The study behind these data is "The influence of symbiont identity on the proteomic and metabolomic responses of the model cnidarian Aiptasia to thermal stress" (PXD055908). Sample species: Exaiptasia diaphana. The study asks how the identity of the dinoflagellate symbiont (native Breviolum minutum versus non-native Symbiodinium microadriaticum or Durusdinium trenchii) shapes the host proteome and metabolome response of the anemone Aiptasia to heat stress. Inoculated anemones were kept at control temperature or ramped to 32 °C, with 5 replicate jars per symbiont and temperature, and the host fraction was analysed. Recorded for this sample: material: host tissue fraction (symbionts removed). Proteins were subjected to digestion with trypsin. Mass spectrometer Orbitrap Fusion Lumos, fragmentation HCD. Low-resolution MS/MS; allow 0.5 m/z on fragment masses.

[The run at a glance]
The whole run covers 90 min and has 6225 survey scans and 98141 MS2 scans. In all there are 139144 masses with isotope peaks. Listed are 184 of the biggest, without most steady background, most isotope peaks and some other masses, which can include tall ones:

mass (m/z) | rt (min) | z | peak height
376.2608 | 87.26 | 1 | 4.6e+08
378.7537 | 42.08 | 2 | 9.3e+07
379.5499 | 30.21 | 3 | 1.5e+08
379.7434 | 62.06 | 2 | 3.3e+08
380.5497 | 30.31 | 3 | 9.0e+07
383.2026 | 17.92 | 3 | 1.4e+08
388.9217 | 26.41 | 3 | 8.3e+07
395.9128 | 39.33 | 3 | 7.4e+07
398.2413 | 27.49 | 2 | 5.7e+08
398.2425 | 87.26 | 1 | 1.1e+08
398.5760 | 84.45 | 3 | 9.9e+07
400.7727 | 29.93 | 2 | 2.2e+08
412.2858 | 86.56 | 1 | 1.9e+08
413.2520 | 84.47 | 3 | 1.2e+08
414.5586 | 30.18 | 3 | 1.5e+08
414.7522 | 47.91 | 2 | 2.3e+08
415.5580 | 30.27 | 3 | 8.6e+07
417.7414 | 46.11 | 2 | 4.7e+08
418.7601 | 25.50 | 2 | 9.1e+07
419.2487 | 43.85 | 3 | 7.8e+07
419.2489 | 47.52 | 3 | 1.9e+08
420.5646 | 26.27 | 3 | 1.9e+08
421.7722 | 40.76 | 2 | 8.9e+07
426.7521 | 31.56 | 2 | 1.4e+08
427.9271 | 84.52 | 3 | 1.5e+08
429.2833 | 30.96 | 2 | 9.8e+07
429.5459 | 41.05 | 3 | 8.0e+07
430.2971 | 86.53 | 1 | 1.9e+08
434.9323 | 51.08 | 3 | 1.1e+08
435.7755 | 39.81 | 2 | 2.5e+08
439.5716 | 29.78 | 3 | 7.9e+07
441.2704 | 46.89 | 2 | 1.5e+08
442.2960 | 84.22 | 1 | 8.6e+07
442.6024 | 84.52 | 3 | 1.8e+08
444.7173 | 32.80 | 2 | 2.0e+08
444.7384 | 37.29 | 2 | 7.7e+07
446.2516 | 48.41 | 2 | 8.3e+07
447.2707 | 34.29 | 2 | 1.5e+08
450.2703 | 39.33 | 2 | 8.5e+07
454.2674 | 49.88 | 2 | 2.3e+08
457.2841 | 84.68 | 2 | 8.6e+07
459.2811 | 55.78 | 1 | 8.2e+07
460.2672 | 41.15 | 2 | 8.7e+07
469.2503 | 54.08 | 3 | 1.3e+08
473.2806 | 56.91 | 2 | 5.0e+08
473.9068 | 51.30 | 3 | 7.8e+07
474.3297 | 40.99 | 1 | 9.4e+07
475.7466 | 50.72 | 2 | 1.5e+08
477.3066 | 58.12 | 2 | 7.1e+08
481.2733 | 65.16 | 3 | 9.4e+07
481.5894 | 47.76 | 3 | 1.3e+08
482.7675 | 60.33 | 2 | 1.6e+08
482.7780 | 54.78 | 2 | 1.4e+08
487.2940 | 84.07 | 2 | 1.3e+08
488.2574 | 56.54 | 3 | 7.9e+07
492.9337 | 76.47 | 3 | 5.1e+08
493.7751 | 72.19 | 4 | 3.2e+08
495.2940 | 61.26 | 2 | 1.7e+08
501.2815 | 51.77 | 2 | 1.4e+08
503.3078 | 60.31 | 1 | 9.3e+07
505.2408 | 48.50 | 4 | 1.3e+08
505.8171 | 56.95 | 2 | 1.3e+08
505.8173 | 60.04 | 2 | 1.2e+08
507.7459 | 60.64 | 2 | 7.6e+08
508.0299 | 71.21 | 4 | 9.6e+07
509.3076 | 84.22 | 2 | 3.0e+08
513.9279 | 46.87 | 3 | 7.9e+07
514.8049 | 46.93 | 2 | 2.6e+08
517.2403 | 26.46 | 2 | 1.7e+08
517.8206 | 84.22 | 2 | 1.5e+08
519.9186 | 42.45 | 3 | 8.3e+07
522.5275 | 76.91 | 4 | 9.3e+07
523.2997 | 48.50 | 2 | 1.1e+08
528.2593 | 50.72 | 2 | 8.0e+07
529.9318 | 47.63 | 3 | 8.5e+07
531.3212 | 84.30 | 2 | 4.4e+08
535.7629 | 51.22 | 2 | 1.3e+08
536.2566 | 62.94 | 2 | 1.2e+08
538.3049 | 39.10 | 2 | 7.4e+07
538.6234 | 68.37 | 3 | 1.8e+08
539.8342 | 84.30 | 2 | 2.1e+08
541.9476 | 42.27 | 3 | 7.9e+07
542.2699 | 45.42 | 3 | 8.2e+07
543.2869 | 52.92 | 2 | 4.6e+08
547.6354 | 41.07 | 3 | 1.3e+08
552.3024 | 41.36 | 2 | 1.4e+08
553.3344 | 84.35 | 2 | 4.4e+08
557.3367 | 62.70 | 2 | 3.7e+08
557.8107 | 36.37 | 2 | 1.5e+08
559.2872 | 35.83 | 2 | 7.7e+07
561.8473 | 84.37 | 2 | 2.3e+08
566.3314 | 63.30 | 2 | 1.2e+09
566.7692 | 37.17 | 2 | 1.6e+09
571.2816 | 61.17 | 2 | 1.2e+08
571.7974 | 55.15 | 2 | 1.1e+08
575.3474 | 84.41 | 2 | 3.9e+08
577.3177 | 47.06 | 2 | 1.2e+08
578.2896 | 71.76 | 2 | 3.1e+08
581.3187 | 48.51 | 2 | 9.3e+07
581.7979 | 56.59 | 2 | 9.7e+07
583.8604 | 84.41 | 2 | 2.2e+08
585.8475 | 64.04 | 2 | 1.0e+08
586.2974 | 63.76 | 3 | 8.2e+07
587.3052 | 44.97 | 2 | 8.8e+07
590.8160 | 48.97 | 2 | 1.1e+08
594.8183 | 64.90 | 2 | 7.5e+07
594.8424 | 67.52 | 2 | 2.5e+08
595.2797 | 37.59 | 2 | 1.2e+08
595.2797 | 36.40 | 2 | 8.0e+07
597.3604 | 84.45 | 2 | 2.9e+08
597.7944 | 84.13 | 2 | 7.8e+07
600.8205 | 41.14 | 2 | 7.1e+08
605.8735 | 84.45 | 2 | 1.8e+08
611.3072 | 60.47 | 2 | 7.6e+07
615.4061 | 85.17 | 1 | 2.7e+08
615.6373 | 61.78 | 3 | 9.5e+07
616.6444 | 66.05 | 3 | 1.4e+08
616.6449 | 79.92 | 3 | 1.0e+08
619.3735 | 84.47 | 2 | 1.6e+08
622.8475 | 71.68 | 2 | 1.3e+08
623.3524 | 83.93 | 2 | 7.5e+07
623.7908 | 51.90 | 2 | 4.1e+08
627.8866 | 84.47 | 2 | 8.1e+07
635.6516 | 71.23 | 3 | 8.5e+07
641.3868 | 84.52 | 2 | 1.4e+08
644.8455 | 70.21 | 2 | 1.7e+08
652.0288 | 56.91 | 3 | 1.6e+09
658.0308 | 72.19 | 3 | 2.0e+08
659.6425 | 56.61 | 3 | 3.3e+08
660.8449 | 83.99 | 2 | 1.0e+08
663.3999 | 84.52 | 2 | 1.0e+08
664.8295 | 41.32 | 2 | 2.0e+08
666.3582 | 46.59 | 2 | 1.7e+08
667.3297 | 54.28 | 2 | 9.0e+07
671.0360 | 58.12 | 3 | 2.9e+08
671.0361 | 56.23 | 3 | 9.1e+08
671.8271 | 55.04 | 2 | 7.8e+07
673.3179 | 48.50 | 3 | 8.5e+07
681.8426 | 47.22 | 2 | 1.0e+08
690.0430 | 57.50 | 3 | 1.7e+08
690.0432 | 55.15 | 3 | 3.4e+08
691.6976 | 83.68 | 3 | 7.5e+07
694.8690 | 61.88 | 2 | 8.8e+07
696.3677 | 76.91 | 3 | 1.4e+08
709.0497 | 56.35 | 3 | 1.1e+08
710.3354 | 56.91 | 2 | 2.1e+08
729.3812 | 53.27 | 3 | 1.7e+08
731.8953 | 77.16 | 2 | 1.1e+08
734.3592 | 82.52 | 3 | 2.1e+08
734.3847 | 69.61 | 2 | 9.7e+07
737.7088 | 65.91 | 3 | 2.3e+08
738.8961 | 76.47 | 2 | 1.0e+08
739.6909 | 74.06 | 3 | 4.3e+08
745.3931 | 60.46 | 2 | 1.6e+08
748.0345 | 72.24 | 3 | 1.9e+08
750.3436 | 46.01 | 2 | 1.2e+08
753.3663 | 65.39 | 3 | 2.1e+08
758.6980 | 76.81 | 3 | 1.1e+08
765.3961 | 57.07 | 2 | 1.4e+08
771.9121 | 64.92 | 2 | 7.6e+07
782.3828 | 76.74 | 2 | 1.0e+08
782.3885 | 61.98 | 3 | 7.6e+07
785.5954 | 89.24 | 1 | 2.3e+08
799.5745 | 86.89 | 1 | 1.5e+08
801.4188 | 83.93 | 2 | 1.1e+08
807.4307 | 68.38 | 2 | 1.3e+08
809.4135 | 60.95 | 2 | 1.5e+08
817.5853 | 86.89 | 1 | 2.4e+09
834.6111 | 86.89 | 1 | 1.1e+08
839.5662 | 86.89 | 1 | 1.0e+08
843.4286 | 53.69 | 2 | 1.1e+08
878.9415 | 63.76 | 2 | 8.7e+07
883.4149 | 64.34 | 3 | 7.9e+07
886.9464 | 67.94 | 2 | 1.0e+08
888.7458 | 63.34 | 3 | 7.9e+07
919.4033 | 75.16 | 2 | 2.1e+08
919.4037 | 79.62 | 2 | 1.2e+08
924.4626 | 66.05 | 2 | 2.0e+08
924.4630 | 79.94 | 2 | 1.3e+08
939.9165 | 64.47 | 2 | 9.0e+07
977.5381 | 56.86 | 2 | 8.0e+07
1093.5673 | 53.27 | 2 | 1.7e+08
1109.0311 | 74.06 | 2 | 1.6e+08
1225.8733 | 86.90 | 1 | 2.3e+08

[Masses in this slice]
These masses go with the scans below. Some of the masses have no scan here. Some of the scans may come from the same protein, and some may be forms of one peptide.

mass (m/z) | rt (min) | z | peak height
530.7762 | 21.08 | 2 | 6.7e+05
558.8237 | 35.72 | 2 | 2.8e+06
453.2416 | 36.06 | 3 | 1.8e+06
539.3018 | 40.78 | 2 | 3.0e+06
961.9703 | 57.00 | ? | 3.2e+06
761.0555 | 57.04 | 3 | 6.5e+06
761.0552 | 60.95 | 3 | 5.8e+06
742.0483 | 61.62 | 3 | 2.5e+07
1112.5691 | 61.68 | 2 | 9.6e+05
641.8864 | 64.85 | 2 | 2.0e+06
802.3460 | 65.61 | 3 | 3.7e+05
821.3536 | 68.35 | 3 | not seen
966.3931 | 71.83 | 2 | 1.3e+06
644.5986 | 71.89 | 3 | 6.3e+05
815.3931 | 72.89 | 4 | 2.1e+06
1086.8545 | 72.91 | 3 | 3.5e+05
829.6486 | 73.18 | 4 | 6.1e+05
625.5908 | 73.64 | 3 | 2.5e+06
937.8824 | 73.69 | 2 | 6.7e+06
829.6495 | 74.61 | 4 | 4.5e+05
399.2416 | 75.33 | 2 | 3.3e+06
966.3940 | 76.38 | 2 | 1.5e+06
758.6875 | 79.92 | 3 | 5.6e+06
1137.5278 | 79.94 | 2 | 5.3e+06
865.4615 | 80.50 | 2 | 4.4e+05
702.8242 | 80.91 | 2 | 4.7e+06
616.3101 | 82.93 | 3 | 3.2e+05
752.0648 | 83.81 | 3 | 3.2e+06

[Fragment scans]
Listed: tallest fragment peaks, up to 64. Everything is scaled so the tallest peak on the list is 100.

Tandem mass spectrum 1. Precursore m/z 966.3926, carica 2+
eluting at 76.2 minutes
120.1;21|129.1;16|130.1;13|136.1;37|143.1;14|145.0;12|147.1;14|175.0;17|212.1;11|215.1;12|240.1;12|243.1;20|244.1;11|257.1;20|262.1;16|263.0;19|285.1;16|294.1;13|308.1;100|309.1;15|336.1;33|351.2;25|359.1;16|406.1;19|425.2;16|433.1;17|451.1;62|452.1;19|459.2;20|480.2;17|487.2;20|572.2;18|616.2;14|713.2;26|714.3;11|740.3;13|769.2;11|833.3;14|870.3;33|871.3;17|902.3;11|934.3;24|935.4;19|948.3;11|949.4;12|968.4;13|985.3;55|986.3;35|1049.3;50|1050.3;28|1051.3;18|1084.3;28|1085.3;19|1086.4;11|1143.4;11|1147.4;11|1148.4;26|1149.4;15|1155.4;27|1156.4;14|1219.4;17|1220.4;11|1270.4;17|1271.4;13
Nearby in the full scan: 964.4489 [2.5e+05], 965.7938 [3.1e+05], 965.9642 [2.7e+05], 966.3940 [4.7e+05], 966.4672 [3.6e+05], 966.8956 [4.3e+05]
Likeliest peptide: [Carbamidomethyl]-DYDFDAVDTNM[Oxidation]FYSR
Conf.: low, 45%
Next best: D[Carbamidomethyl]YDFDAVDTNM[Oxidation]FYSR, very low, 25%
The fragments leave the site open.
Protein: Uncharacterized protein (A0A913X0D8), if the peptide is right
Assignments, taking the likeliest candidate:
120.1: imm. F
136.1: imm. Y
145.0: a1
175.0: y1
262.1: y2
308.1: a2
336.1: b2
425.2: y3
433.1: b3-H2O
451.1: b3
452.1: b3 iso1
572.2: y4
713.2: b5
714.3: b5 iso1
833.3: y6
934.3: y7
1049.3: y8
1050.3: y8 iso1
1148.4: y9
1149.4: y9 iso1
1219.4: y10
1220.4: y10 iso1

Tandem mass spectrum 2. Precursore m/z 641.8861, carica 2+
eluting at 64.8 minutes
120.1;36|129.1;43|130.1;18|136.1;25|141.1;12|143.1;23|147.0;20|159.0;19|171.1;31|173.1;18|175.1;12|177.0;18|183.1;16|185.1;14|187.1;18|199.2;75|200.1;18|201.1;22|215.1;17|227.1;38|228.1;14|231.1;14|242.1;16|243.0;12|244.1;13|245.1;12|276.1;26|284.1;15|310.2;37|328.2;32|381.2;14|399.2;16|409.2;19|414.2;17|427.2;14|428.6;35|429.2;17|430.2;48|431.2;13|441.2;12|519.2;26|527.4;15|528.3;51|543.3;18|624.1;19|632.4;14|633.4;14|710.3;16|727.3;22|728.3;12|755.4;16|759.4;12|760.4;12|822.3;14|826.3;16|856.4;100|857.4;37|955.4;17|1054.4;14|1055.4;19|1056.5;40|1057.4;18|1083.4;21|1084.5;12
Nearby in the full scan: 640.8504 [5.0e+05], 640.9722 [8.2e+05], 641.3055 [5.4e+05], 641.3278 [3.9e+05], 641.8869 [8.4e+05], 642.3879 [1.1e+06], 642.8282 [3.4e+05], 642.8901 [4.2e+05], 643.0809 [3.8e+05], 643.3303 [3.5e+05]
Likeliest peptide: LITVPTDIPSVK
Conf.: high, 99%
Protein: Pre-mRNA processing factor 4 (PRP4)-like domain-containing protein (A0A913XLB1)
Assignments:
129.1: y1-H2O
147.0: y1
199.2: a2
227.1: b2
310.2: b3-H2O
328.2: b3
399.2: a4
409.2: b4-H2O
427.2: b4
428.6: y8++
430.2: y4
431.2: y4 iso1
543.3: y5
759.4: y7
856.4: y8
857.4: y8 iso1
955.4: y9
1056.5: y10
1057.4: y10 iso1

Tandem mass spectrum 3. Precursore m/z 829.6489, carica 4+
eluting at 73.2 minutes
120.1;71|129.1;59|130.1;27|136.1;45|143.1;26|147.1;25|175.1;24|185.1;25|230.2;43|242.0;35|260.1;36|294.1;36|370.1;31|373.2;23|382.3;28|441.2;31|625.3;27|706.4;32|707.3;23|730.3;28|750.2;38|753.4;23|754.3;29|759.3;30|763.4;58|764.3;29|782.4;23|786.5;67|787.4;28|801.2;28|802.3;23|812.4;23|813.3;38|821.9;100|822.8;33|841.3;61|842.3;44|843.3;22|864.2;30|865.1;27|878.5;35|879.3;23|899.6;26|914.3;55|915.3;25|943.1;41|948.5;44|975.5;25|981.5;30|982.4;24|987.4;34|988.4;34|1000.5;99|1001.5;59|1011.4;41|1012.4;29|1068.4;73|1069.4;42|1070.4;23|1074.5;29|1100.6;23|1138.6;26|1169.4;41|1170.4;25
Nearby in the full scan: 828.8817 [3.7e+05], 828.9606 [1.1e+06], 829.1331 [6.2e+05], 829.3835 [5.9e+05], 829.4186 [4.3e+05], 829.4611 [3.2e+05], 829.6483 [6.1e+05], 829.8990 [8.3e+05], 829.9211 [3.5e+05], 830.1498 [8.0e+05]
Likeliest peptide: VH[Carbamidomethyl]GSYEALKGGQTGEALEDFTGGLSESYDLK
Conf.: medium, 65%
Protein: Uncharacterized protein (A0A913X0D8), if the peptide is right
Assignments:
120.1: imm. F
136.1: imm. Y
147.1: y1
242.0: y2-H2O
260.1: y2
294.1: b2
625.3: y5
730.3: b6
750.2: b21+++
754.3: y6
786.5: b15++
801.2: b7
821.9: b16++
841.3: y7
878.5: b17++
914.3: b8
915.3: b8 iso1
943.1: b18++
1000.5: b19++
1011.4: y9
1012.4: y9 iso1
1068.4: y10
1069.4: y10 iso1
1074.5: b20++
1169.4: y11
1170.4: y11 iso1

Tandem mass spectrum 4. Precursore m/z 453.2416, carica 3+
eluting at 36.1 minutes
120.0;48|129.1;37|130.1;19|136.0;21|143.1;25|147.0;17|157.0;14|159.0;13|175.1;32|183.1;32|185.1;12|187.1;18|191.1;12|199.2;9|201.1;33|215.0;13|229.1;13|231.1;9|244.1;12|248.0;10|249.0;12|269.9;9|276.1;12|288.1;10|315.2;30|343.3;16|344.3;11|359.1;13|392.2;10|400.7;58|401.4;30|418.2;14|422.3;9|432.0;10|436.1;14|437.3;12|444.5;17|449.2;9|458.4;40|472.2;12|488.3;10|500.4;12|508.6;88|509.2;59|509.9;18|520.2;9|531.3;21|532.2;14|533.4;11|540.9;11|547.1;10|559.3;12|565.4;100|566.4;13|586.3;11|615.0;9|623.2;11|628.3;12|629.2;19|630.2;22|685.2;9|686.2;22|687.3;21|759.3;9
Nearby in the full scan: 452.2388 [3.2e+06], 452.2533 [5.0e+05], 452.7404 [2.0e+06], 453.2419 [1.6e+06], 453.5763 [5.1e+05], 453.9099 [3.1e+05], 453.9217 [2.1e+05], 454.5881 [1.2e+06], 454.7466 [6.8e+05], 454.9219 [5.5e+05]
Likeliest peptide: EVITDD[Carbamidomethyl]RLPSR
Conf.: medium, 70%
Protein: Uncharacterized protein (A0A913X0D8), if the peptide is right
Assignments:
175.1: y1
201.1: a2
229.1: b2
359.1: y3
400.7: y6++
458.4: y7++
472.2: y4
508.6: y8++
565.4: y9++
615.0: y10++
628.3: y5

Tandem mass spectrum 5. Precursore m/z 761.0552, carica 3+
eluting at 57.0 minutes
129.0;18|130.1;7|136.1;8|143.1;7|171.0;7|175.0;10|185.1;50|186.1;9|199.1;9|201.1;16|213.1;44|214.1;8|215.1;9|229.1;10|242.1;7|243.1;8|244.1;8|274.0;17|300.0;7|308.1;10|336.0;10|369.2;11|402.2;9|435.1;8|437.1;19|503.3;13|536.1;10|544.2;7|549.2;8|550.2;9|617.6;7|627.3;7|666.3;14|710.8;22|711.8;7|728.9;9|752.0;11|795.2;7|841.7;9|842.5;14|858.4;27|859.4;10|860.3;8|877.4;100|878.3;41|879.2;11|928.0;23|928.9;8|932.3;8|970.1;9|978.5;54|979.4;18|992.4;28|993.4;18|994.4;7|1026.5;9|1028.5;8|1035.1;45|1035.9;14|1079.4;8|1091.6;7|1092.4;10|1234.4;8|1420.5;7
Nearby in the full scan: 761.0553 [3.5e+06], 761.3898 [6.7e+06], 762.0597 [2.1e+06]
Likeliest peptide: VLITD[Carbamidomethyl]YVADNKDPNYTGAVR
Conf.: fairly high, 90%
Protein: Uncharacterized protein (A0A913X0D8)
Assignments:
136.1: imm. Y
175.0: y1
185.1: a2
213.1: b2
274.0: y2
402.2: y4
503.3: y5
617.6: y11++
666.3: y6
710.8: y13++
841.7: y15++
877.4: y8
878.3: y8 iso1
928.0: y16++
932.3: b8
978.5: y17++
992.4: y9
993.4: y9 iso1
1035.1: y18++
1091.6: y19++
1234.4: y11
1420.5: y13

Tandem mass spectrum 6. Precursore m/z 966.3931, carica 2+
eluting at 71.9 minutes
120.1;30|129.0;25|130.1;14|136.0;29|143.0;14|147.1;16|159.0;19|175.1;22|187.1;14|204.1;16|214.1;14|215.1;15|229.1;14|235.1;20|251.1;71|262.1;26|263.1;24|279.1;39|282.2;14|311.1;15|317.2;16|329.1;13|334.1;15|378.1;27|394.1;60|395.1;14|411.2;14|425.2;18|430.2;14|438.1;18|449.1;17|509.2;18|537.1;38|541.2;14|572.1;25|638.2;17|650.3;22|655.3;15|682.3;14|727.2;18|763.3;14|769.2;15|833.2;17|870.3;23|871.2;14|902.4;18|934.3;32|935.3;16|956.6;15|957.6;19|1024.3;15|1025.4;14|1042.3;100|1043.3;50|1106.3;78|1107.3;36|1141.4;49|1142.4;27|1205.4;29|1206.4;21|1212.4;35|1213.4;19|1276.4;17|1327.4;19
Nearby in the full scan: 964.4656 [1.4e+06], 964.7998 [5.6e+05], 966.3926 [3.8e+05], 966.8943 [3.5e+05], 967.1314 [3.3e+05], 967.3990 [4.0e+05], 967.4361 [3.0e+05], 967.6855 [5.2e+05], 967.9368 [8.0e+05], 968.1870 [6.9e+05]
Likeliest peptide: DYDFDAVD[Carbamidomethyl]TNM[Oxidation]FYSR
Conf.: fairly high, 90%
Protein: Uncharacterized protein (A0A913X0D8)
Assignments:
120.1: imm. F
136.0: imm. Y
175.1: y1
251.1: a2
262.1: y2
279.1: b2
394.1: b3
395.1: b3 iso1
425.2: y3
541.2: b4
572.1: y4
638.2: b5-H2O
727.2: b6
833.2: y6
934.3: y7
935.3: y7 iso1
957.6: prec-H2O++
1106.3: y8
1107.3: y8 iso1
1205.4: y9
1206.4: y9 iso1
1276.4: y10

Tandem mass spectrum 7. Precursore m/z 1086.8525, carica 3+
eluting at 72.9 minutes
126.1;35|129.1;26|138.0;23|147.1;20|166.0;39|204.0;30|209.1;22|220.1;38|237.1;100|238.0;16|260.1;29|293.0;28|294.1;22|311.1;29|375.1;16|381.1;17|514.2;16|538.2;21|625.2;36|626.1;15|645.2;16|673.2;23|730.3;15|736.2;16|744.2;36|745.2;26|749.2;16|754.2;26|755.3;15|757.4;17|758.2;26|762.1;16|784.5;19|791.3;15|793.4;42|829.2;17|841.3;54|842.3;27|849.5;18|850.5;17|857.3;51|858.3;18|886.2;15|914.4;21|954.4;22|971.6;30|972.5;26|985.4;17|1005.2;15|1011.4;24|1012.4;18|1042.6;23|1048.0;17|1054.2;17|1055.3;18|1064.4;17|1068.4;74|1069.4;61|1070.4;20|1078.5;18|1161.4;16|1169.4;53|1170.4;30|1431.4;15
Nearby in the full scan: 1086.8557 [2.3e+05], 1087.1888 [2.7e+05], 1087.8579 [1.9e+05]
Likeliest peptide: VHGSYEALKGGQTGEALEDFTGGLSESYDLK
Conf.: high, 99%
Protein: Uncharacterized protein (A0A913X0D8)
Assignments:
129.1: y1-H2O
147.1: y1
209.1: a2
237.1: b2
260.1: y2
375.1: y3
381.1: b4
538.2: y4
625.2: y5
626.1: y5 iso1
645.2: a6
673.2: b6
744.2: b7
754.2: y6
755.3: y6 iso1
758.2: b15++
784.5: b16-H2O++
793.4: b16++
841.3: y7
842.3: y7 iso1
857.3: b8
858.3: b8 iso1
914.4: b18++
954.4: y8
985.4: b9
1011.4: y9
1012.4: y9 iso1
1068.4: y10
1069.4: y10 iso1
1169.4: y11
1170.4: y11 iso1

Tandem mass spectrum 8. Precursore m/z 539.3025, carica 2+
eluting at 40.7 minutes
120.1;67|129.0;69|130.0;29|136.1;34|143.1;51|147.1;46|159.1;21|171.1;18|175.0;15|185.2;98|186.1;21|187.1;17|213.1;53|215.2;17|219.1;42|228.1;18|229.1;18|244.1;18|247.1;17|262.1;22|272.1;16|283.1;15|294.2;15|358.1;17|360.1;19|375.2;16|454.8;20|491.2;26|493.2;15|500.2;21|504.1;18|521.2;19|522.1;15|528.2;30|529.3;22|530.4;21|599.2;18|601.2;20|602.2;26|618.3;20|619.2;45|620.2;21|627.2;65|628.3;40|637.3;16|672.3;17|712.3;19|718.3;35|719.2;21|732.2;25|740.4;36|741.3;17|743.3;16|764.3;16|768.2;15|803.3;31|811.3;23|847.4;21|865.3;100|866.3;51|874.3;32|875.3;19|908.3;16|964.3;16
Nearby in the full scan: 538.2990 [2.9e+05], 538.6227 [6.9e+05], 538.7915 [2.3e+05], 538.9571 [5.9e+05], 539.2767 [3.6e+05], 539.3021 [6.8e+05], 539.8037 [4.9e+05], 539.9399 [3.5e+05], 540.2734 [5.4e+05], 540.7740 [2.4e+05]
Likeliest peptide: LVFVQSAE[Carbamidomethyl]K
Conf.: medium, 70%
Protein: Uncharacterized protein (A0A913X0D8), if the peptide is right
Assignments:
120.1: imm. F
129.0: y1-H2O
147.1: y1
185.2: a2
213.1: b2
360.1: b3
491.2: y4
601.2: y5-H2O
602.2: y5-NH3
619.2: y5
620.2: y5 iso1
718.3: y6
719.2: y6 iso1
847.4: y7-H2O
865.3: y7
866.3: y7 iso1
964.3: y8

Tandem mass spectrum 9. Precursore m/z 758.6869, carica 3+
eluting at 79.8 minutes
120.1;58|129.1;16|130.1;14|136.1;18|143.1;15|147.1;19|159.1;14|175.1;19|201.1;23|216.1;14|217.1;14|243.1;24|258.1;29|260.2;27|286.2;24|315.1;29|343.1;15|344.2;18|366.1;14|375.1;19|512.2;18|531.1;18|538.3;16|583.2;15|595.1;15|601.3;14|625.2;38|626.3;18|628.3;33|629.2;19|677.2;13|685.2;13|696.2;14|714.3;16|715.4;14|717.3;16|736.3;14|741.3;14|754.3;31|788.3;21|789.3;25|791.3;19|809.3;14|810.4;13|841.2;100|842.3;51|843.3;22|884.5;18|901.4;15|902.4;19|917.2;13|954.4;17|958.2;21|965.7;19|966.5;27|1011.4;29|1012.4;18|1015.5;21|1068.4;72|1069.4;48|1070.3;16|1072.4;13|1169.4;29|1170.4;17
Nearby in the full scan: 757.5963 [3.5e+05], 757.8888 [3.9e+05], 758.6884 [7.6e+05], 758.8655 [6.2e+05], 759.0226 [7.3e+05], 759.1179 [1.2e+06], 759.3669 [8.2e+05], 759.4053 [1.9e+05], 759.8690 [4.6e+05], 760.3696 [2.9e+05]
Relative to scan 7, the neutral mass is about 984.50 Da lighter. Shared peaks include scan 7's y4, y5, y6, y7, y8, y9, y10 and y11.
Likeliest peptide: GGQTGEALEDFTGGLSESYDLK
Conf.: high, 99%
Protein: Uncharacterized protein (A0A913X0D8)
Assignments:
120.1: imm. F
129.1: y1-H2O
136.1: imm. Y
147.1: y1
243.1: b3 or y2-NH3
260.2: y2
344.2: b4
375.1: y3
538.3: y4
583.2: b7-H2O
601.3: b7
625.2: y5
626.3: y5 iso1
696.2: b8-H2O
714.3: b8
717.3: b15++
736.3: y6-H2O
754.3: y6
841.2: y7
842.3: y7 iso1
954.4: y8
958.2: b10
965.7: y18++
1011.4: y9
1012.4: y9 iso1
1068.4: y10
1069.4: y10 iso1
1169.4: y11
1170.4: y11 iso1

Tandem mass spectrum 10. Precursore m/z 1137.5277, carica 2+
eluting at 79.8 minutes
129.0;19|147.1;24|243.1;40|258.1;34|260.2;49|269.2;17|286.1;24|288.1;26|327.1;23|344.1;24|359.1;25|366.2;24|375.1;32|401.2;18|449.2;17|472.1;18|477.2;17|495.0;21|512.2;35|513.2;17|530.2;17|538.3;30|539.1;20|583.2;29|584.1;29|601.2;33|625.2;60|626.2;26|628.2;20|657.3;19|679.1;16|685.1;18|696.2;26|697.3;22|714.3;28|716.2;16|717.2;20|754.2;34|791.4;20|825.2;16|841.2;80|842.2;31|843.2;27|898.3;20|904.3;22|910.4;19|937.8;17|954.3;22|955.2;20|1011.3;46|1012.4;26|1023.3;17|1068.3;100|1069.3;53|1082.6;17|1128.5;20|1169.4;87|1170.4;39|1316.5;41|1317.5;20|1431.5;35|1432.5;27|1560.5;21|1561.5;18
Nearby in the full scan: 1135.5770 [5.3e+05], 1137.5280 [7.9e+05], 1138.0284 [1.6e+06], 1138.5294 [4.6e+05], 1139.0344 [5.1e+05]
Same neutral mass as scan 9, in a different charge state and at about the same time. Shared peaks include scan 9's y4, y5, y6, y7, y8, y9, y10 and y11.
Likeliest peptide: GGQTGEALEDFTGGLSESYDLK
Conf.: high, 99%
Protein: Uncharacterized protein (A0A913X0D8)
Assignments:
129.0: y1-H2O
147.1: y1
243.1: b3
260.2: y2
327.1: b4-NH3
344.1: b4
375.1: y3
401.2: b5
512.2: b6-H2O
530.2: b6
538.3: y4
583.2: b7-H2O
601.2: b7
625.2: y5
626.2: y5 iso1
696.2: b8-H2O
714.3: b8
716.2: y13++
754.2: y6
825.2: b9-H2O
841.2: y7
842.2: y7 iso1
954.3: y8
1011.3: y9
1012.4: y9 iso1
1068.3: y10
1069.3: y10 iso1
1128.5: prec-H2O++
1169.4: y11
1170.4: y11 iso1
1316.5: y12
1317.5: y12 iso1
1431.5: y13
1432.5: y13 iso1
1560.5: y14
1561.5: y14 iso1

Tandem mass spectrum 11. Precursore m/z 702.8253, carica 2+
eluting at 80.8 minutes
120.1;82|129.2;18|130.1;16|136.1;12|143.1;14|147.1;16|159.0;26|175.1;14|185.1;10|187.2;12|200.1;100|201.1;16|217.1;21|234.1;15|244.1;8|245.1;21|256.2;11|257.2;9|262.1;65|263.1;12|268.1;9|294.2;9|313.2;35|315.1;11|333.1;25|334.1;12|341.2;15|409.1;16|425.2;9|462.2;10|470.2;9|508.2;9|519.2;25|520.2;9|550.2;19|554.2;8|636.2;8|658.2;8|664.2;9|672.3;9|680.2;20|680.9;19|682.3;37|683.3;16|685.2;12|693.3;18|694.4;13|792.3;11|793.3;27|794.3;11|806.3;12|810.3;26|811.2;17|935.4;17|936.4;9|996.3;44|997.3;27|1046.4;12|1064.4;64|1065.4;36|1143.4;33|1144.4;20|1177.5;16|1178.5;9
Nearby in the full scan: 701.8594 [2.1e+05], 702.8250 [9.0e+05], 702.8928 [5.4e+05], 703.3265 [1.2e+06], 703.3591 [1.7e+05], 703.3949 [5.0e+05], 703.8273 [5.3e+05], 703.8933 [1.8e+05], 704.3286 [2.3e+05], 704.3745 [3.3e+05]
Likeliest peptide: FNFWQYGEWK
Conf.: high, 99%
Protein: Uncharacterized protein (A0A913X0D8)
Assignments:
136.1: imm. Y
147.1: y1
159.0: imm. W
234.1: a2
244.1: b2-H2O
245.1: b2-NH3
262.1: b2
315.1: y2-H2O
333.1: y2
409.1: b3
462.2: y3
519.2: y4
520.2: y4 iso1
664.2: y5-H2O
682.3: y5
683.3: y5 iso1
792.3: y6-H2O
793.3: y6-NH3
794.3: y6-NH3 iso1
810.3: y6
811.2: y6 iso1
996.3: y7
997.3: y7 iso1
1143.4: y8
1144.4: y8 iso1

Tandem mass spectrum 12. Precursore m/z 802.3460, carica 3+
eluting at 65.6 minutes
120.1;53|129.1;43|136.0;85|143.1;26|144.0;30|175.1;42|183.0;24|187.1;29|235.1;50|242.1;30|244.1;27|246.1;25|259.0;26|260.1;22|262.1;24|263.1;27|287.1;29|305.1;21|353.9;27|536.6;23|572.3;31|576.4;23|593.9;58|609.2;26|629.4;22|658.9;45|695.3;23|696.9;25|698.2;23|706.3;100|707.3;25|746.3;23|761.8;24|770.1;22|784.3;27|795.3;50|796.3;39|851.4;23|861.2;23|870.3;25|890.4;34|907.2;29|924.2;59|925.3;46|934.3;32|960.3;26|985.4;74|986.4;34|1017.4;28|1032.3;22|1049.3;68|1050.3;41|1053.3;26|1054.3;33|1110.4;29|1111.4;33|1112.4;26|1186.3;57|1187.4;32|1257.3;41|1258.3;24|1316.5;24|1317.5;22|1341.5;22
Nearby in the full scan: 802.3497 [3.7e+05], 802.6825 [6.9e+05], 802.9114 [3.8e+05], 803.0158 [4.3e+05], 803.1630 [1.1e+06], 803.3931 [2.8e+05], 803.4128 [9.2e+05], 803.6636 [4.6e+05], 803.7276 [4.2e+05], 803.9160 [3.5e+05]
Compared with scan 6, this peptide measures about 473.24 Da heavier. Recurring here: scan 6's y1, y2, y4 and y7.
Likeliest peptide: NPYRDYDFDAVDTNM[Oxidation]FYSR
Conf.: high, 99%
Protein: Uncharacterized protein (A0A913X0D8)
Assignments:
120.1: imm. F
136.0: imm. Y
175.1: y1
244.1: y2-H2O
262.1: y2
572.3: y4
593.9: b9++
629.4: b10++
907.2: b7-NH3
924.2: b7
934.3: y7
1032.3: y8-NH3
1049.3: y8
1050.3: y8 iso1
1053.3: b8-H2O
1054.3: b8-NH3
1186.3: b9
1187.4: b9 iso1
1257.3: b10
1258.3: b10 iso1

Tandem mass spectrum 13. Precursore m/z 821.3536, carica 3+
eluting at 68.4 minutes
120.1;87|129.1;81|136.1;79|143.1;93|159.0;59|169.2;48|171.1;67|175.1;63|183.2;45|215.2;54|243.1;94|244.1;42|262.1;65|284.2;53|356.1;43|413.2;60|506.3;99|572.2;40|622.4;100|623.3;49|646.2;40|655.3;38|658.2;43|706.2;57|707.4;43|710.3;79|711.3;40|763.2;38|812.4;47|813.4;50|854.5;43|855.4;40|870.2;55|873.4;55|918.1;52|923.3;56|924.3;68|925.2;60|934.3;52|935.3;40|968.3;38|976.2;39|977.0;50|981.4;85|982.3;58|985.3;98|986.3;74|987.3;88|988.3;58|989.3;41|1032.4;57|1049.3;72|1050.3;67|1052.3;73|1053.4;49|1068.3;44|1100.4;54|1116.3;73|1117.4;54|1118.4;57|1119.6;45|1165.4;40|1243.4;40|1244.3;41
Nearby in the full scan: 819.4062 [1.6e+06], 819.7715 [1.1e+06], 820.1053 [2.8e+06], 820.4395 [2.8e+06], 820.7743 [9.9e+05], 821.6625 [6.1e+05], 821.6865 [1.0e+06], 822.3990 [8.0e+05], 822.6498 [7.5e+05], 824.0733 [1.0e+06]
Likeliest peptide: NPYRDYDFD[Carbamidomethyl]AVDTNM[Oxidation]FYSR
Conf.: very low, 30%
Next best: NPYRDYD[Carbamidomethyl]FDAVDTNM[Oxidation]FYSR, very low, 25%; [Carbamidomethyl]-NPYRDYDFDAVDTNM[Oxidation]FYSR, very low, 10%; NPYRD[Carbamidomethyl]YDFDAVDTNM[Oxidation]FYSR, very low, 5%
The fragments leave the site open.
Protein: Uncharacterized protein (A0A913X0D8), if the peptide is right
Assignments, taking the likeliest candidate:
120.1: imm. F
136.1: imm. Y
175.1: y1
262.1: y2
572.2: y4
622.4: b9++
646.2: b5
658.2: b10++
924.3: b7
934.3: y7
935.3: y7 iso1
1049.3: y8
1243.4: b9

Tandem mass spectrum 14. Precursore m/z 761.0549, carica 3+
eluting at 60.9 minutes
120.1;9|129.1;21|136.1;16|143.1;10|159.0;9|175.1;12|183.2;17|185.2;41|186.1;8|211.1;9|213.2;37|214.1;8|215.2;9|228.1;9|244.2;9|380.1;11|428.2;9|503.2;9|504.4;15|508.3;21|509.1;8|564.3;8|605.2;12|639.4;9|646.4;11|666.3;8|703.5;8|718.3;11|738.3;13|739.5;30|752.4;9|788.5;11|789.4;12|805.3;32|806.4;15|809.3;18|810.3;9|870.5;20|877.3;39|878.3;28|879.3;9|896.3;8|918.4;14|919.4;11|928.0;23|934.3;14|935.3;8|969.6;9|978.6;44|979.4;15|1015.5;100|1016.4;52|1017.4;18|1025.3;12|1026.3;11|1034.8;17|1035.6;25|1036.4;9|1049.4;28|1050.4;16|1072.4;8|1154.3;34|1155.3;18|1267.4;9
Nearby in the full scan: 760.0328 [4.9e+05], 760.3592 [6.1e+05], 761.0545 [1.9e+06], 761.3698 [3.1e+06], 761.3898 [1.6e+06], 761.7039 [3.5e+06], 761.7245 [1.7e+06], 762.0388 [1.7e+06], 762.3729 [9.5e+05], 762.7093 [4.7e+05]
The same precursor as scan 5, but 4 min later. A modification may sit on another residue here, which would move the fragments between the two sites. Recurring here: that scan's b2, y1, y5, y6, y8, y16++, y17++ and y18++.
Likeliest peptide: VLITDYVADNKD[Carbamidomethyl]PNYTGAVR
Conf.: medium, 70%
Protein: Uncharacterized protein (A0A913X0D8), if the peptide is right
Assignments:
136.1: imm. Y
175.1: y1
185.2: a2
213.2: b2
503.2: y5
646.4: y11++
666.3: y6
739.5: y13++
789.4: y14++
870.5: y15++
877.3: y8
878.3: y8 iso1
928.0: y16++
978.6: y17++
1034.8: y18++
1049.4: y9
1050.4: y9 iso1

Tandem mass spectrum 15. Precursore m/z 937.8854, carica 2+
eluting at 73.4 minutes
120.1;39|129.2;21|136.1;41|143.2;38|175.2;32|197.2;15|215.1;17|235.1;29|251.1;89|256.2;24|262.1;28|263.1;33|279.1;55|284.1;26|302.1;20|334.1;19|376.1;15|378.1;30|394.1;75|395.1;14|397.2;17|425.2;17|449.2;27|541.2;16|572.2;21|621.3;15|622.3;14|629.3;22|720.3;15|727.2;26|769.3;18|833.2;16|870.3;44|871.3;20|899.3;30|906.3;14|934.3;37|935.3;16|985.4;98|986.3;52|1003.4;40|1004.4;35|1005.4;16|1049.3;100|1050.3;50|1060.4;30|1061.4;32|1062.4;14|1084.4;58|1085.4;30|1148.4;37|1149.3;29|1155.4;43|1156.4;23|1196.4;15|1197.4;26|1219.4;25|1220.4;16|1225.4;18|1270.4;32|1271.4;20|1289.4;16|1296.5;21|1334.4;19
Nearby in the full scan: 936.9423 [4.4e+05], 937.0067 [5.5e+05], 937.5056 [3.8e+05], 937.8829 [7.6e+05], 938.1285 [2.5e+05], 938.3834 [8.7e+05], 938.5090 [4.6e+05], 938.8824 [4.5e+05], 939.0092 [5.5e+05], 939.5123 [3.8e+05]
Compared with scan 6, the neutral mass is about 57.02 Da lighter. Recurring here: scan 6's b4, b6, y1, y2, y3, y4, y6 and y7. Shifted by that mass: scan 6's y8 to 1049.3, y9 to 1148.4, y10 to 1219.4.
Likeliest peptide: DYDFDAVDTNM[Oxidation]FYSR
Conf.: high, 99%
Protein: Uncharacterized protein (A0A913X0D8)
Assignments:
120.1: imm. F
136.1: imm. Y
175.2: y1
251.1: a2
262.1: y2
279.1: b2
376.1: b3-H2O
394.1: b3
395.1: b3 iso1
425.2: y3
541.2: b4
572.2: y4
727.2: b6
833.2: y6
934.3: y7
935.3: y7 iso1
1049.3: y8
1050.3: y8 iso1
1148.4: y9
1149.3: y9 iso1
1219.4: y10
1220.4: y10 iso1
1334.4: y11

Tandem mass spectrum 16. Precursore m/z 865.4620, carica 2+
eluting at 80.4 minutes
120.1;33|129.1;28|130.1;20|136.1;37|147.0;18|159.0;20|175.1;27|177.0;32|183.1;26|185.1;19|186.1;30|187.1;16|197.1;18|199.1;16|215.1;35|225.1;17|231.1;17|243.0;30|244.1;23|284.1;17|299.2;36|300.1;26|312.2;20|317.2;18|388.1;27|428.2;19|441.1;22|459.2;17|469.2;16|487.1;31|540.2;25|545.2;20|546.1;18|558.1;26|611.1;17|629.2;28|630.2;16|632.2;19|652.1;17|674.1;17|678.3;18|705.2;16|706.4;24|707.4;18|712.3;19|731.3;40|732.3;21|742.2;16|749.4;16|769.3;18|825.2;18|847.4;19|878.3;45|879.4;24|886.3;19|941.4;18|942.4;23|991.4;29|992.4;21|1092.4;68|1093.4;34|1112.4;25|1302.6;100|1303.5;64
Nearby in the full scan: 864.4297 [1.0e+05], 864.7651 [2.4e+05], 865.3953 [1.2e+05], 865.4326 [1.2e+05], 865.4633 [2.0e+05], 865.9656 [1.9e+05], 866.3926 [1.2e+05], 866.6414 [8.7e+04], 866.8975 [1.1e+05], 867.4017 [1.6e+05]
Likeliest peptide: ELGQPITLFGEGALER
Conf.: high, 99%
Protein: Pre-mRNA processing factor 4 (PRP4)-like domain-containing protein (A0A913XLB1)
Assignments:
120.1: imm. F
175.1: y1
215.1: a2
225.1: b2-H2O
243.0: b2
300.1: b3
428.2: b4
545.2: y5
674.1: y6
731.3: y7
732.3: y7 iso1
878.3: y8
879.4: y8 iso1
991.4: y9
992.4: y9 iso1
1092.4: y10
1093.4: y10 iso1
1302.6: y12
1303.5: y12 iso1

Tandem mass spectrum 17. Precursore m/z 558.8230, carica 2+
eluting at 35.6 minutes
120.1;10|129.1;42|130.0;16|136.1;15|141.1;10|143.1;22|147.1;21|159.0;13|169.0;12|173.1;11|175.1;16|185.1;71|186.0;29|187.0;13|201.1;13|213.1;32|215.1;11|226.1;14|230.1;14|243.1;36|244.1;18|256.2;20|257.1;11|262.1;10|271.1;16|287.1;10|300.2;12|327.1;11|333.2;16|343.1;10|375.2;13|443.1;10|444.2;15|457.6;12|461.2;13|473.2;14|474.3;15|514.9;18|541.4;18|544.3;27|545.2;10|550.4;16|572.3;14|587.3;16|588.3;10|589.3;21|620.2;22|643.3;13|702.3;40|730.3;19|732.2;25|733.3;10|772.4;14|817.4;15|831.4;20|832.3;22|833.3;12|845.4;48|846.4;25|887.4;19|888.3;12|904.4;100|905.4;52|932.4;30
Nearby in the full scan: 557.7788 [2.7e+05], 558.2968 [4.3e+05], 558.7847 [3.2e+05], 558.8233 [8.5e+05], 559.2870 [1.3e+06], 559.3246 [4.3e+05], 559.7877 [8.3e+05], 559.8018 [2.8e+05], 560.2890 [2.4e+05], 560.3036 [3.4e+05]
Likeliest peptide: LVSSSVAIANR
Conf.: high, 99%
Protein: 3'(2'),5'-bisphosphate nucleotidase 1 (A0A913XPN5)
Assignments:
175.1: y1
185.1: a2
213.1: b2
271.1: y2-H2O
300.2: b3
343.1: y3-NH3
473.2: y4
474.3: b5
544.3: y5
545.2: y5 iso1
643.3: y6
730.3: y7
817.4: y8
904.4: y9
905.4: y9 iso1

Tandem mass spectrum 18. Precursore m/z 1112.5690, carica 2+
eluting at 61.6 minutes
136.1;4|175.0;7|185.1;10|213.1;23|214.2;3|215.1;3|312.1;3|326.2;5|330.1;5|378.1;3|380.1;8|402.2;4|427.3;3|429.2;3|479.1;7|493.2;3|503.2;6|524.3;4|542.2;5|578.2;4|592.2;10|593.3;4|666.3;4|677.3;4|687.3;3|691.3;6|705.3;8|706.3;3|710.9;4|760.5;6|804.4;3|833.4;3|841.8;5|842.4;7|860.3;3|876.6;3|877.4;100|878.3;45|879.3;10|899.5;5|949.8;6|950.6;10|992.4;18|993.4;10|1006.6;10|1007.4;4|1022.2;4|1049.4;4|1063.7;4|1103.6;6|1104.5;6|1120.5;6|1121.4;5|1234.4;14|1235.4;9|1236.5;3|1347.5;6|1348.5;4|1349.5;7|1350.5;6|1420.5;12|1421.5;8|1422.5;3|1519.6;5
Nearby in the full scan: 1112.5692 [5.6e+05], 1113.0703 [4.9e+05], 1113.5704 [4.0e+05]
Against scan 5, this peptide measures about 57.02 Da lighter. The peaks in common include that scan's y5, y6, y8, y9, y11, y13, y13++ and y15++. Shifted by that mass, divided by the ion's charge: that scan's y16++ to 899.5, y18++ to 1006.6.
Likeliest peptide: VLITDYVADNKDPNYTGAVR
Conf.: high, 99%
Protein: Uncharacterized protein (A0A913X0D8)
Assignments:
136.1: imm. Y
175.0: y1
185.1: a2
213.1: b2
326.2: b3
402.2: y4
427.3: b4
503.2: y5
524.3: b5-H2O
542.2: b5
666.3: y6
677.3: a6
687.3: b6-H2O
705.3: b6
706.3: b6 iso1
710.9: y13++
804.4: b7
841.8: y15++
860.3: y8-NH3
877.4: y8
878.3: y8 iso1
899.5: y16++
992.4: y9
993.4: y9 iso1
1006.6: y18++
1120.5: y10
1121.4: y10 iso1
1234.4: y11
1235.4: y11 iso1
1347.5: b12
1348.5: b12 iso1
1349.5: y12
1350.5: y12 iso1
1420.5: y13
1421.5: y13 iso1
1519.6: y14

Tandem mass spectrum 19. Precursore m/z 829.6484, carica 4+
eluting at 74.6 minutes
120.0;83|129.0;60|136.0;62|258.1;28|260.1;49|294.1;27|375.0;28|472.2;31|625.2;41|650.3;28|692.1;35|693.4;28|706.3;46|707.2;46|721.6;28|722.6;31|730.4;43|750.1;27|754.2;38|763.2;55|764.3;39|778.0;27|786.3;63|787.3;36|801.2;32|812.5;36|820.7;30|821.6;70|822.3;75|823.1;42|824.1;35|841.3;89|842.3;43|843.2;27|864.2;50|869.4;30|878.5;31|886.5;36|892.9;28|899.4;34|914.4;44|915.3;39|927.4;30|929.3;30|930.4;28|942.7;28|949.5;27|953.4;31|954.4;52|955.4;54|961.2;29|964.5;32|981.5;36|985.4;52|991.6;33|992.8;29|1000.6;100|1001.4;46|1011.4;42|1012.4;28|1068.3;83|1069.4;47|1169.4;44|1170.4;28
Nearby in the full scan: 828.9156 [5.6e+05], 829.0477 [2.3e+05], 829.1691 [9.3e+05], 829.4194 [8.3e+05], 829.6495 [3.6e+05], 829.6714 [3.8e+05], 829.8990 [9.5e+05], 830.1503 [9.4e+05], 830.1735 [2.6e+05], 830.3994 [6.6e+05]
Compared with scan 7, the neutral mass is about 57.03 Da heavier. Recurring here: scan 7's y3, y5, y6, y7, y8, y9, y10 and y11. Moved by the same mass, divided by the ion's charge: scan 7's b2 to 294.1, b6 to 730.4, b7 to 801.2, b8 to 914.4, b15++ to 786.3.
Likeliest peptide: VH[Carbamidomethyl]GSYEALKGGQTGEALEDFTGGLSESYDLK
Conf.: low, 60%
Next best: VHGSYE[Carbamidomethyl]ALKGGQTGEALEDFTGGLSESYDLK, very low, 5%
The fragments leave the site open.
Protein: Uncharacterized protein (A0A913X0D8), if the peptide is right
Assignments, taking the likeliest candidate:
120.0: imm. F
129.0: y1-H2O
136.0: imm. Y
260.1: y2
294.1: b2
375.0: y3
625.2: y5
693.4: b13++
721.6: b14++
730.4: b6
750.1: b21+++
754.2: y6
786.3: b15++
801.2: b7
822.3: b16++
841.3: y7
842.3: y7 iso1
869.4: b17-H2O++
878.5: b17++
914.4: b8
942.7: b18++
954.4: y8
1000.6: b19++
1011.4: y9
1012.4: y9 iso1
1068.3: y10
1069.4: y10 iso1
1169.4: y11
1170.4: y11 iso1

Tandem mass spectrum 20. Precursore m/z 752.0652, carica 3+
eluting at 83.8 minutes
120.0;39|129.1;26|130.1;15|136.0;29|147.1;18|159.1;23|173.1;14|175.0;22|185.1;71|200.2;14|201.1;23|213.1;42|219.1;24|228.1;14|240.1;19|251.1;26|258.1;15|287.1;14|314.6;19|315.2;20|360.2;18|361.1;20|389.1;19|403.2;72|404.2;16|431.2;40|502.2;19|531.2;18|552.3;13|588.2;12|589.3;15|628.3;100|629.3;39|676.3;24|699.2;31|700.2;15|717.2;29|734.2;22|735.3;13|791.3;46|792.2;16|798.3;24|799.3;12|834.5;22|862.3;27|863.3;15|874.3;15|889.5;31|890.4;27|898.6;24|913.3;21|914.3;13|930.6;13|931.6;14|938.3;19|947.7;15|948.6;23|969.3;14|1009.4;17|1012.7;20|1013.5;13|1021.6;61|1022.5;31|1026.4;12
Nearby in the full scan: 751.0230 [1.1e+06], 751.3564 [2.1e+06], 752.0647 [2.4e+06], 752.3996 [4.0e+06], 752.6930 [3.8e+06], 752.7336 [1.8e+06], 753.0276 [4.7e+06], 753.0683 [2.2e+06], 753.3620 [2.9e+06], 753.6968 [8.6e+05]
Likeliest peptide: LVFVQSAEKNEFWSSLLEK
Conf.: high, 99%
Protein: Uncharacterized protein (A0A913X0D8)
Assignments:
120.0: imm. F
129.1: y1-H2O
147.1: y1
159.1: imm. W
185.1: a2
213.1: b2
258.1: y2-H2O
360.2: b3
389.1: y3
502.2: y4
589.3: y5
676.3: y6
791.3: y13++
834.5: y14++
862.3: y7
863.3: y7 iso1
874.3: b8
889.5: y15-H2O++
898.6: y15++
1009.4: y8
1021.6: y17++

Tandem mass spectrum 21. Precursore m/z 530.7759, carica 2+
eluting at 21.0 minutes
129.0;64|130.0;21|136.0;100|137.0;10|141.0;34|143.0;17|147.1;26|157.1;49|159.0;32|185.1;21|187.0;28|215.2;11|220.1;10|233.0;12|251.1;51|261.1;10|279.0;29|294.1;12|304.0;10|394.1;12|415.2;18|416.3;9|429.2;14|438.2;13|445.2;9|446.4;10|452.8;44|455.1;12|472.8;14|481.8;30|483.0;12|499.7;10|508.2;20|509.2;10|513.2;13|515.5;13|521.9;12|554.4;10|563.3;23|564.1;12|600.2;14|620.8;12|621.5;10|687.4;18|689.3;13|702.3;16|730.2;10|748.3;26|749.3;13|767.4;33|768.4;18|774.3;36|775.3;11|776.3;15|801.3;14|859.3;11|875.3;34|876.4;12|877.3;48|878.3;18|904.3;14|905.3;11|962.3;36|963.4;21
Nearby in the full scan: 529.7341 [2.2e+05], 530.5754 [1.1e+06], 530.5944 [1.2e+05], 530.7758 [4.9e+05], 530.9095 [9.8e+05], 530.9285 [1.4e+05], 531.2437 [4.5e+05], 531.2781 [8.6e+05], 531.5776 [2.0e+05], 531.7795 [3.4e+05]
Likeliest peptide: [Carbamidomethyl]-VHGSYEALK
Conf.: fairly high, 85%
Protein: Uncharacterized protein (A0A913X0D8)
Assignments:
129.0: a1
136.0: imm. Y
147.1: y1
157.1: b1
294.1: b2
438.2: b4
452.8: y8++
521.9: prec-H2O++
730.2: b6
767.4: y7
768.4: y7 iso1
801.3: b7
904.3: y8

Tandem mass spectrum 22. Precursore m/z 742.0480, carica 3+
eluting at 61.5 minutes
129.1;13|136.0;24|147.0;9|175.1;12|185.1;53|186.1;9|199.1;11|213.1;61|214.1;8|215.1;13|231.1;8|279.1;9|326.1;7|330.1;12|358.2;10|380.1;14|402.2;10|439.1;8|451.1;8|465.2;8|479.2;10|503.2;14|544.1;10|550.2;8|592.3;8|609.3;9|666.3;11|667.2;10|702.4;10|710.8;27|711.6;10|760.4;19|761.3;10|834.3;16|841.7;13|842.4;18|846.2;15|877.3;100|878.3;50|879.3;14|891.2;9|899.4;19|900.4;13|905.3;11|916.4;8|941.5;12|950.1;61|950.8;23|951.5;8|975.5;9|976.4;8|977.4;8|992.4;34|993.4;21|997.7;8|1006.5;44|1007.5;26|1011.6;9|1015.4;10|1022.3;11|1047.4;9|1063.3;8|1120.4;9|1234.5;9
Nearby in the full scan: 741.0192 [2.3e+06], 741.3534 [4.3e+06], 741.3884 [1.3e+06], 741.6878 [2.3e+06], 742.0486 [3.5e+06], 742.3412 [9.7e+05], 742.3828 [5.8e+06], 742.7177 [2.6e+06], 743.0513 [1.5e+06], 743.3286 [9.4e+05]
The same neutral mass as scan 18, at another charge and at about the same time. The peaks in common include that scan's y6, y8, y9, y10, y11, y13++, y16++ and y18++.
Likeliest peptide: VLITDYVADNKDPNYTGAVR
Conf.: high, 99%
Protein: Uncharacterized protein (A0A913X0D8)
Assignments:
136.0: imm. Y
175.1: y1
185.1: a2
213.1: b2
326.1: b3
402.2: y4
439.1: y8++
503.2: y5
666.3: y6
710.8: y13++
760.4: y14++
877.3: y8
878.3: y8 iso1
899.4: y16++
950.1: y17++
992.4: y9
993.4: y9 iso1
1006.5: y18++
1063.3: y19++
1120.4: y10
1234.5: y11

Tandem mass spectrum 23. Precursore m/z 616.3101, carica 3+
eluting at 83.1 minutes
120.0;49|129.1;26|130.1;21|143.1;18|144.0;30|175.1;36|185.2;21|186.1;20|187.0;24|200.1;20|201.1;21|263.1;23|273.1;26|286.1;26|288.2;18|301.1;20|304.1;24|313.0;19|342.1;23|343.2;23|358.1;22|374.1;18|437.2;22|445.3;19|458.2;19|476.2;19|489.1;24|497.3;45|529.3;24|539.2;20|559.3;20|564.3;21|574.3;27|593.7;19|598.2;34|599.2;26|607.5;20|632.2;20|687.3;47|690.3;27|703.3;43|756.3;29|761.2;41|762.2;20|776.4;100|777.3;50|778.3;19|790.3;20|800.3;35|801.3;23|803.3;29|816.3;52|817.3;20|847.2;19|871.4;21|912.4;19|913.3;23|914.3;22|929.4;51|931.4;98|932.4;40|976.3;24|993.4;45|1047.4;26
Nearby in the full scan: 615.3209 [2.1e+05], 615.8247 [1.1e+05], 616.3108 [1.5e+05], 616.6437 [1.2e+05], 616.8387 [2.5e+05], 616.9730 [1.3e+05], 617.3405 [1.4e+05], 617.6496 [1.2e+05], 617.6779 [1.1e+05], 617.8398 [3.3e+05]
Likeliest peptide: RWDTC[Carbamidomethyl]AGEAILEAIGGK
Conf.: high, 99%
Protein: 3'(2'),5'-bisphosphate nucleotidase 1 (A0A913XPN5)
Assignments:
129.1: a1 or y1-H2O
187.0: y2-NH3
374.1: y4
445.3: y5
458.2: b3
489.1: b8++
529.3: y11++
559.3: b4
574.3: y6
687.3: y7
790.3: b6
800.3: y8
801.3: y8 iso1
847.2: b7
871.4: y9
976.3: b8
1047.4: b9

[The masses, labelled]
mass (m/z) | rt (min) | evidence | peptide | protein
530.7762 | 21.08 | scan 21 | [Carbamidomethyl]-VHGSYEALK | Uncharacterized protein (A0A913X0D8)
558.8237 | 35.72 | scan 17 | LVSSSVAIANR | 3'(2'),5'-bisphosphate nucleotidase 1 (A0A913XPN5)
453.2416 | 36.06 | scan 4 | EVITDD[Carbamidomethyl]RLPSR (uncertain) | Uncharacterized protein (A0A913X0D8), if the peptide is right
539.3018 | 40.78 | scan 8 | LVFVQSAE[Carbamidomethyl]K (uncertain) | Uncharacterized protein (A0A913X0D8), if the peptide is right
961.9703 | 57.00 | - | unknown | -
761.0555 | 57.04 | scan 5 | VLITD[Carbamidomethyl]YVADNKDPNYTGAVR | Uncharacterized protein (A0A913X0D8)
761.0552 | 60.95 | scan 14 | VLITDYVADNKD[Carbamidomethyl]PNYTGAVR (uncertain) | Uncharacterized protein (A0A913X0D8), if the peptide is right
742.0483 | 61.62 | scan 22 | VLITDYVADNKDPNYTGAVR | Uncharacterized protein (A0A913X0D8)
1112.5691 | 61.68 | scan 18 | VLITDYVADNKDPNYTGAVR | Uncharacterized protein (A0A913X0D8)
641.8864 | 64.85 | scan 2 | LITVPTDIPSVK | Pre-mRNA processing factor 4 (PRP4)-like domain-containing protein (A0A913XLB1)
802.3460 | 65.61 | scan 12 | NPYRDYDFDAVDTNM[Oxidation]FYSR | Uncharacterized protein (A0A913X0D8)
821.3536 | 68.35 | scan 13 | NPYRDYDFD[Carbamidomethyl]AVDTNM[Oxidation]FYSR (only a guess) | Uncharacterized protein (A0A913X0D8), if the peptide is right
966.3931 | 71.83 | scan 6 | DYDFDAVD[Carbamidomethyl]TNM[Oxidation]FYSR | Uncharacterized protein (A0A913X0D8)
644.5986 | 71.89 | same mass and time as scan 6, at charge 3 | DYDFDAVD[Carbamidomethyl]TNM[Oxidation]FYSR | Uncharacterized protein (A0A913X0D8)
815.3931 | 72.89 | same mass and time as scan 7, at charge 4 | VHGSYEALKGGQTGEALEDFTGGLSESYDLK | Uncharacterized protein (A0A913X0D8)
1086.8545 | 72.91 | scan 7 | VHGSYEALKGGQTGEALEDFTGGLSESYDLK | Uncharacterized protein (A0A913X0D8)
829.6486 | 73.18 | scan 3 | VH[Carbamidomethyl]GSYEALKGGQTGEALEDFTGGLSESYDLK (uncertain) | Uncharacterized protein (A0A913X0D8), if the peptide is right
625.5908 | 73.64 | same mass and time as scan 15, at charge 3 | DYDFDAVDTNM[Oxidation]FYSR | Uncharacterized protein (A0A913X0D8)
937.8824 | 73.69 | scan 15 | DYDFDAVDTNM[Oxidation]FYSR | Uncharacterized protein (A0A913X0D8)
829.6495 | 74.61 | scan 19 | VH[Carbamidomethyl]GSYEALKGGQTGEALEDFTGGLSESYDLK (uncertain) | Uncharacterized protein (A0A913X0D8), if the peptide is right
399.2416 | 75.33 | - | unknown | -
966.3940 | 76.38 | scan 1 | [Carbamidomethyl]-DYDFDAVDTNM[Oxidation]FYSR (only a guess) | Uncharacterized protein (A0A913X0D8), if the peptide is right
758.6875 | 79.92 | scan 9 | GGQTGEALEDFTGGLSESYDLK | Uncharacterized protein (A0A913X0D8)
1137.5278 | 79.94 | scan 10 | GGQTGEALEDFTGGLSESYDLK | Uncharacterized protein (A0A913X0D8)
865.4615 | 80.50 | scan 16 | ELGQPITLFGEGALER | Pre-mRNA processing factor 4 (PRP4)-like domain-containing protein (A0A913XLB1)
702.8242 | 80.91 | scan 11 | FNFWQYGEWK | Uncharacterized protein (A0A913X0D8)
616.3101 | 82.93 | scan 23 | RWDTC[Carbamidomethyl]AGEAILEAIGGK | 3'(2'),5'-bisphosphate nucleotidase 1 (A0A913XPN5)
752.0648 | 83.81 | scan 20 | LVFVQSAEKNEFWSSLLEK | Uncharacterized protein (A0A913X0D8)

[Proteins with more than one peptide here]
- Scans 2 and 16: 2 peptides of Pre-mRNA processing factor 4 (PRP4)-like domain-containing protein (A0A913XLB1). These scans cover residues 97-108 and 113-128 of its 516 residues.
- Scans 5, 6, 7, 9, 10, 11, 12, 15, 18, 20, 21 and 22: 8 peptides of Uncharacterized protein (A0A913X0D8). These scans cover residues 12-30, 89-118, 133-151 and 156-186 of its 665 residues. Scans 1, 3, 4, 8, 13, 14 and 19 may belong here too.
- Scans 17 and 23: 2 peptides of 3'(2'),5'-bisphosphate nucleotidase 1 (A0A913XPN5). These scans cover residues 11-21 and 254-270 of its 319 residues.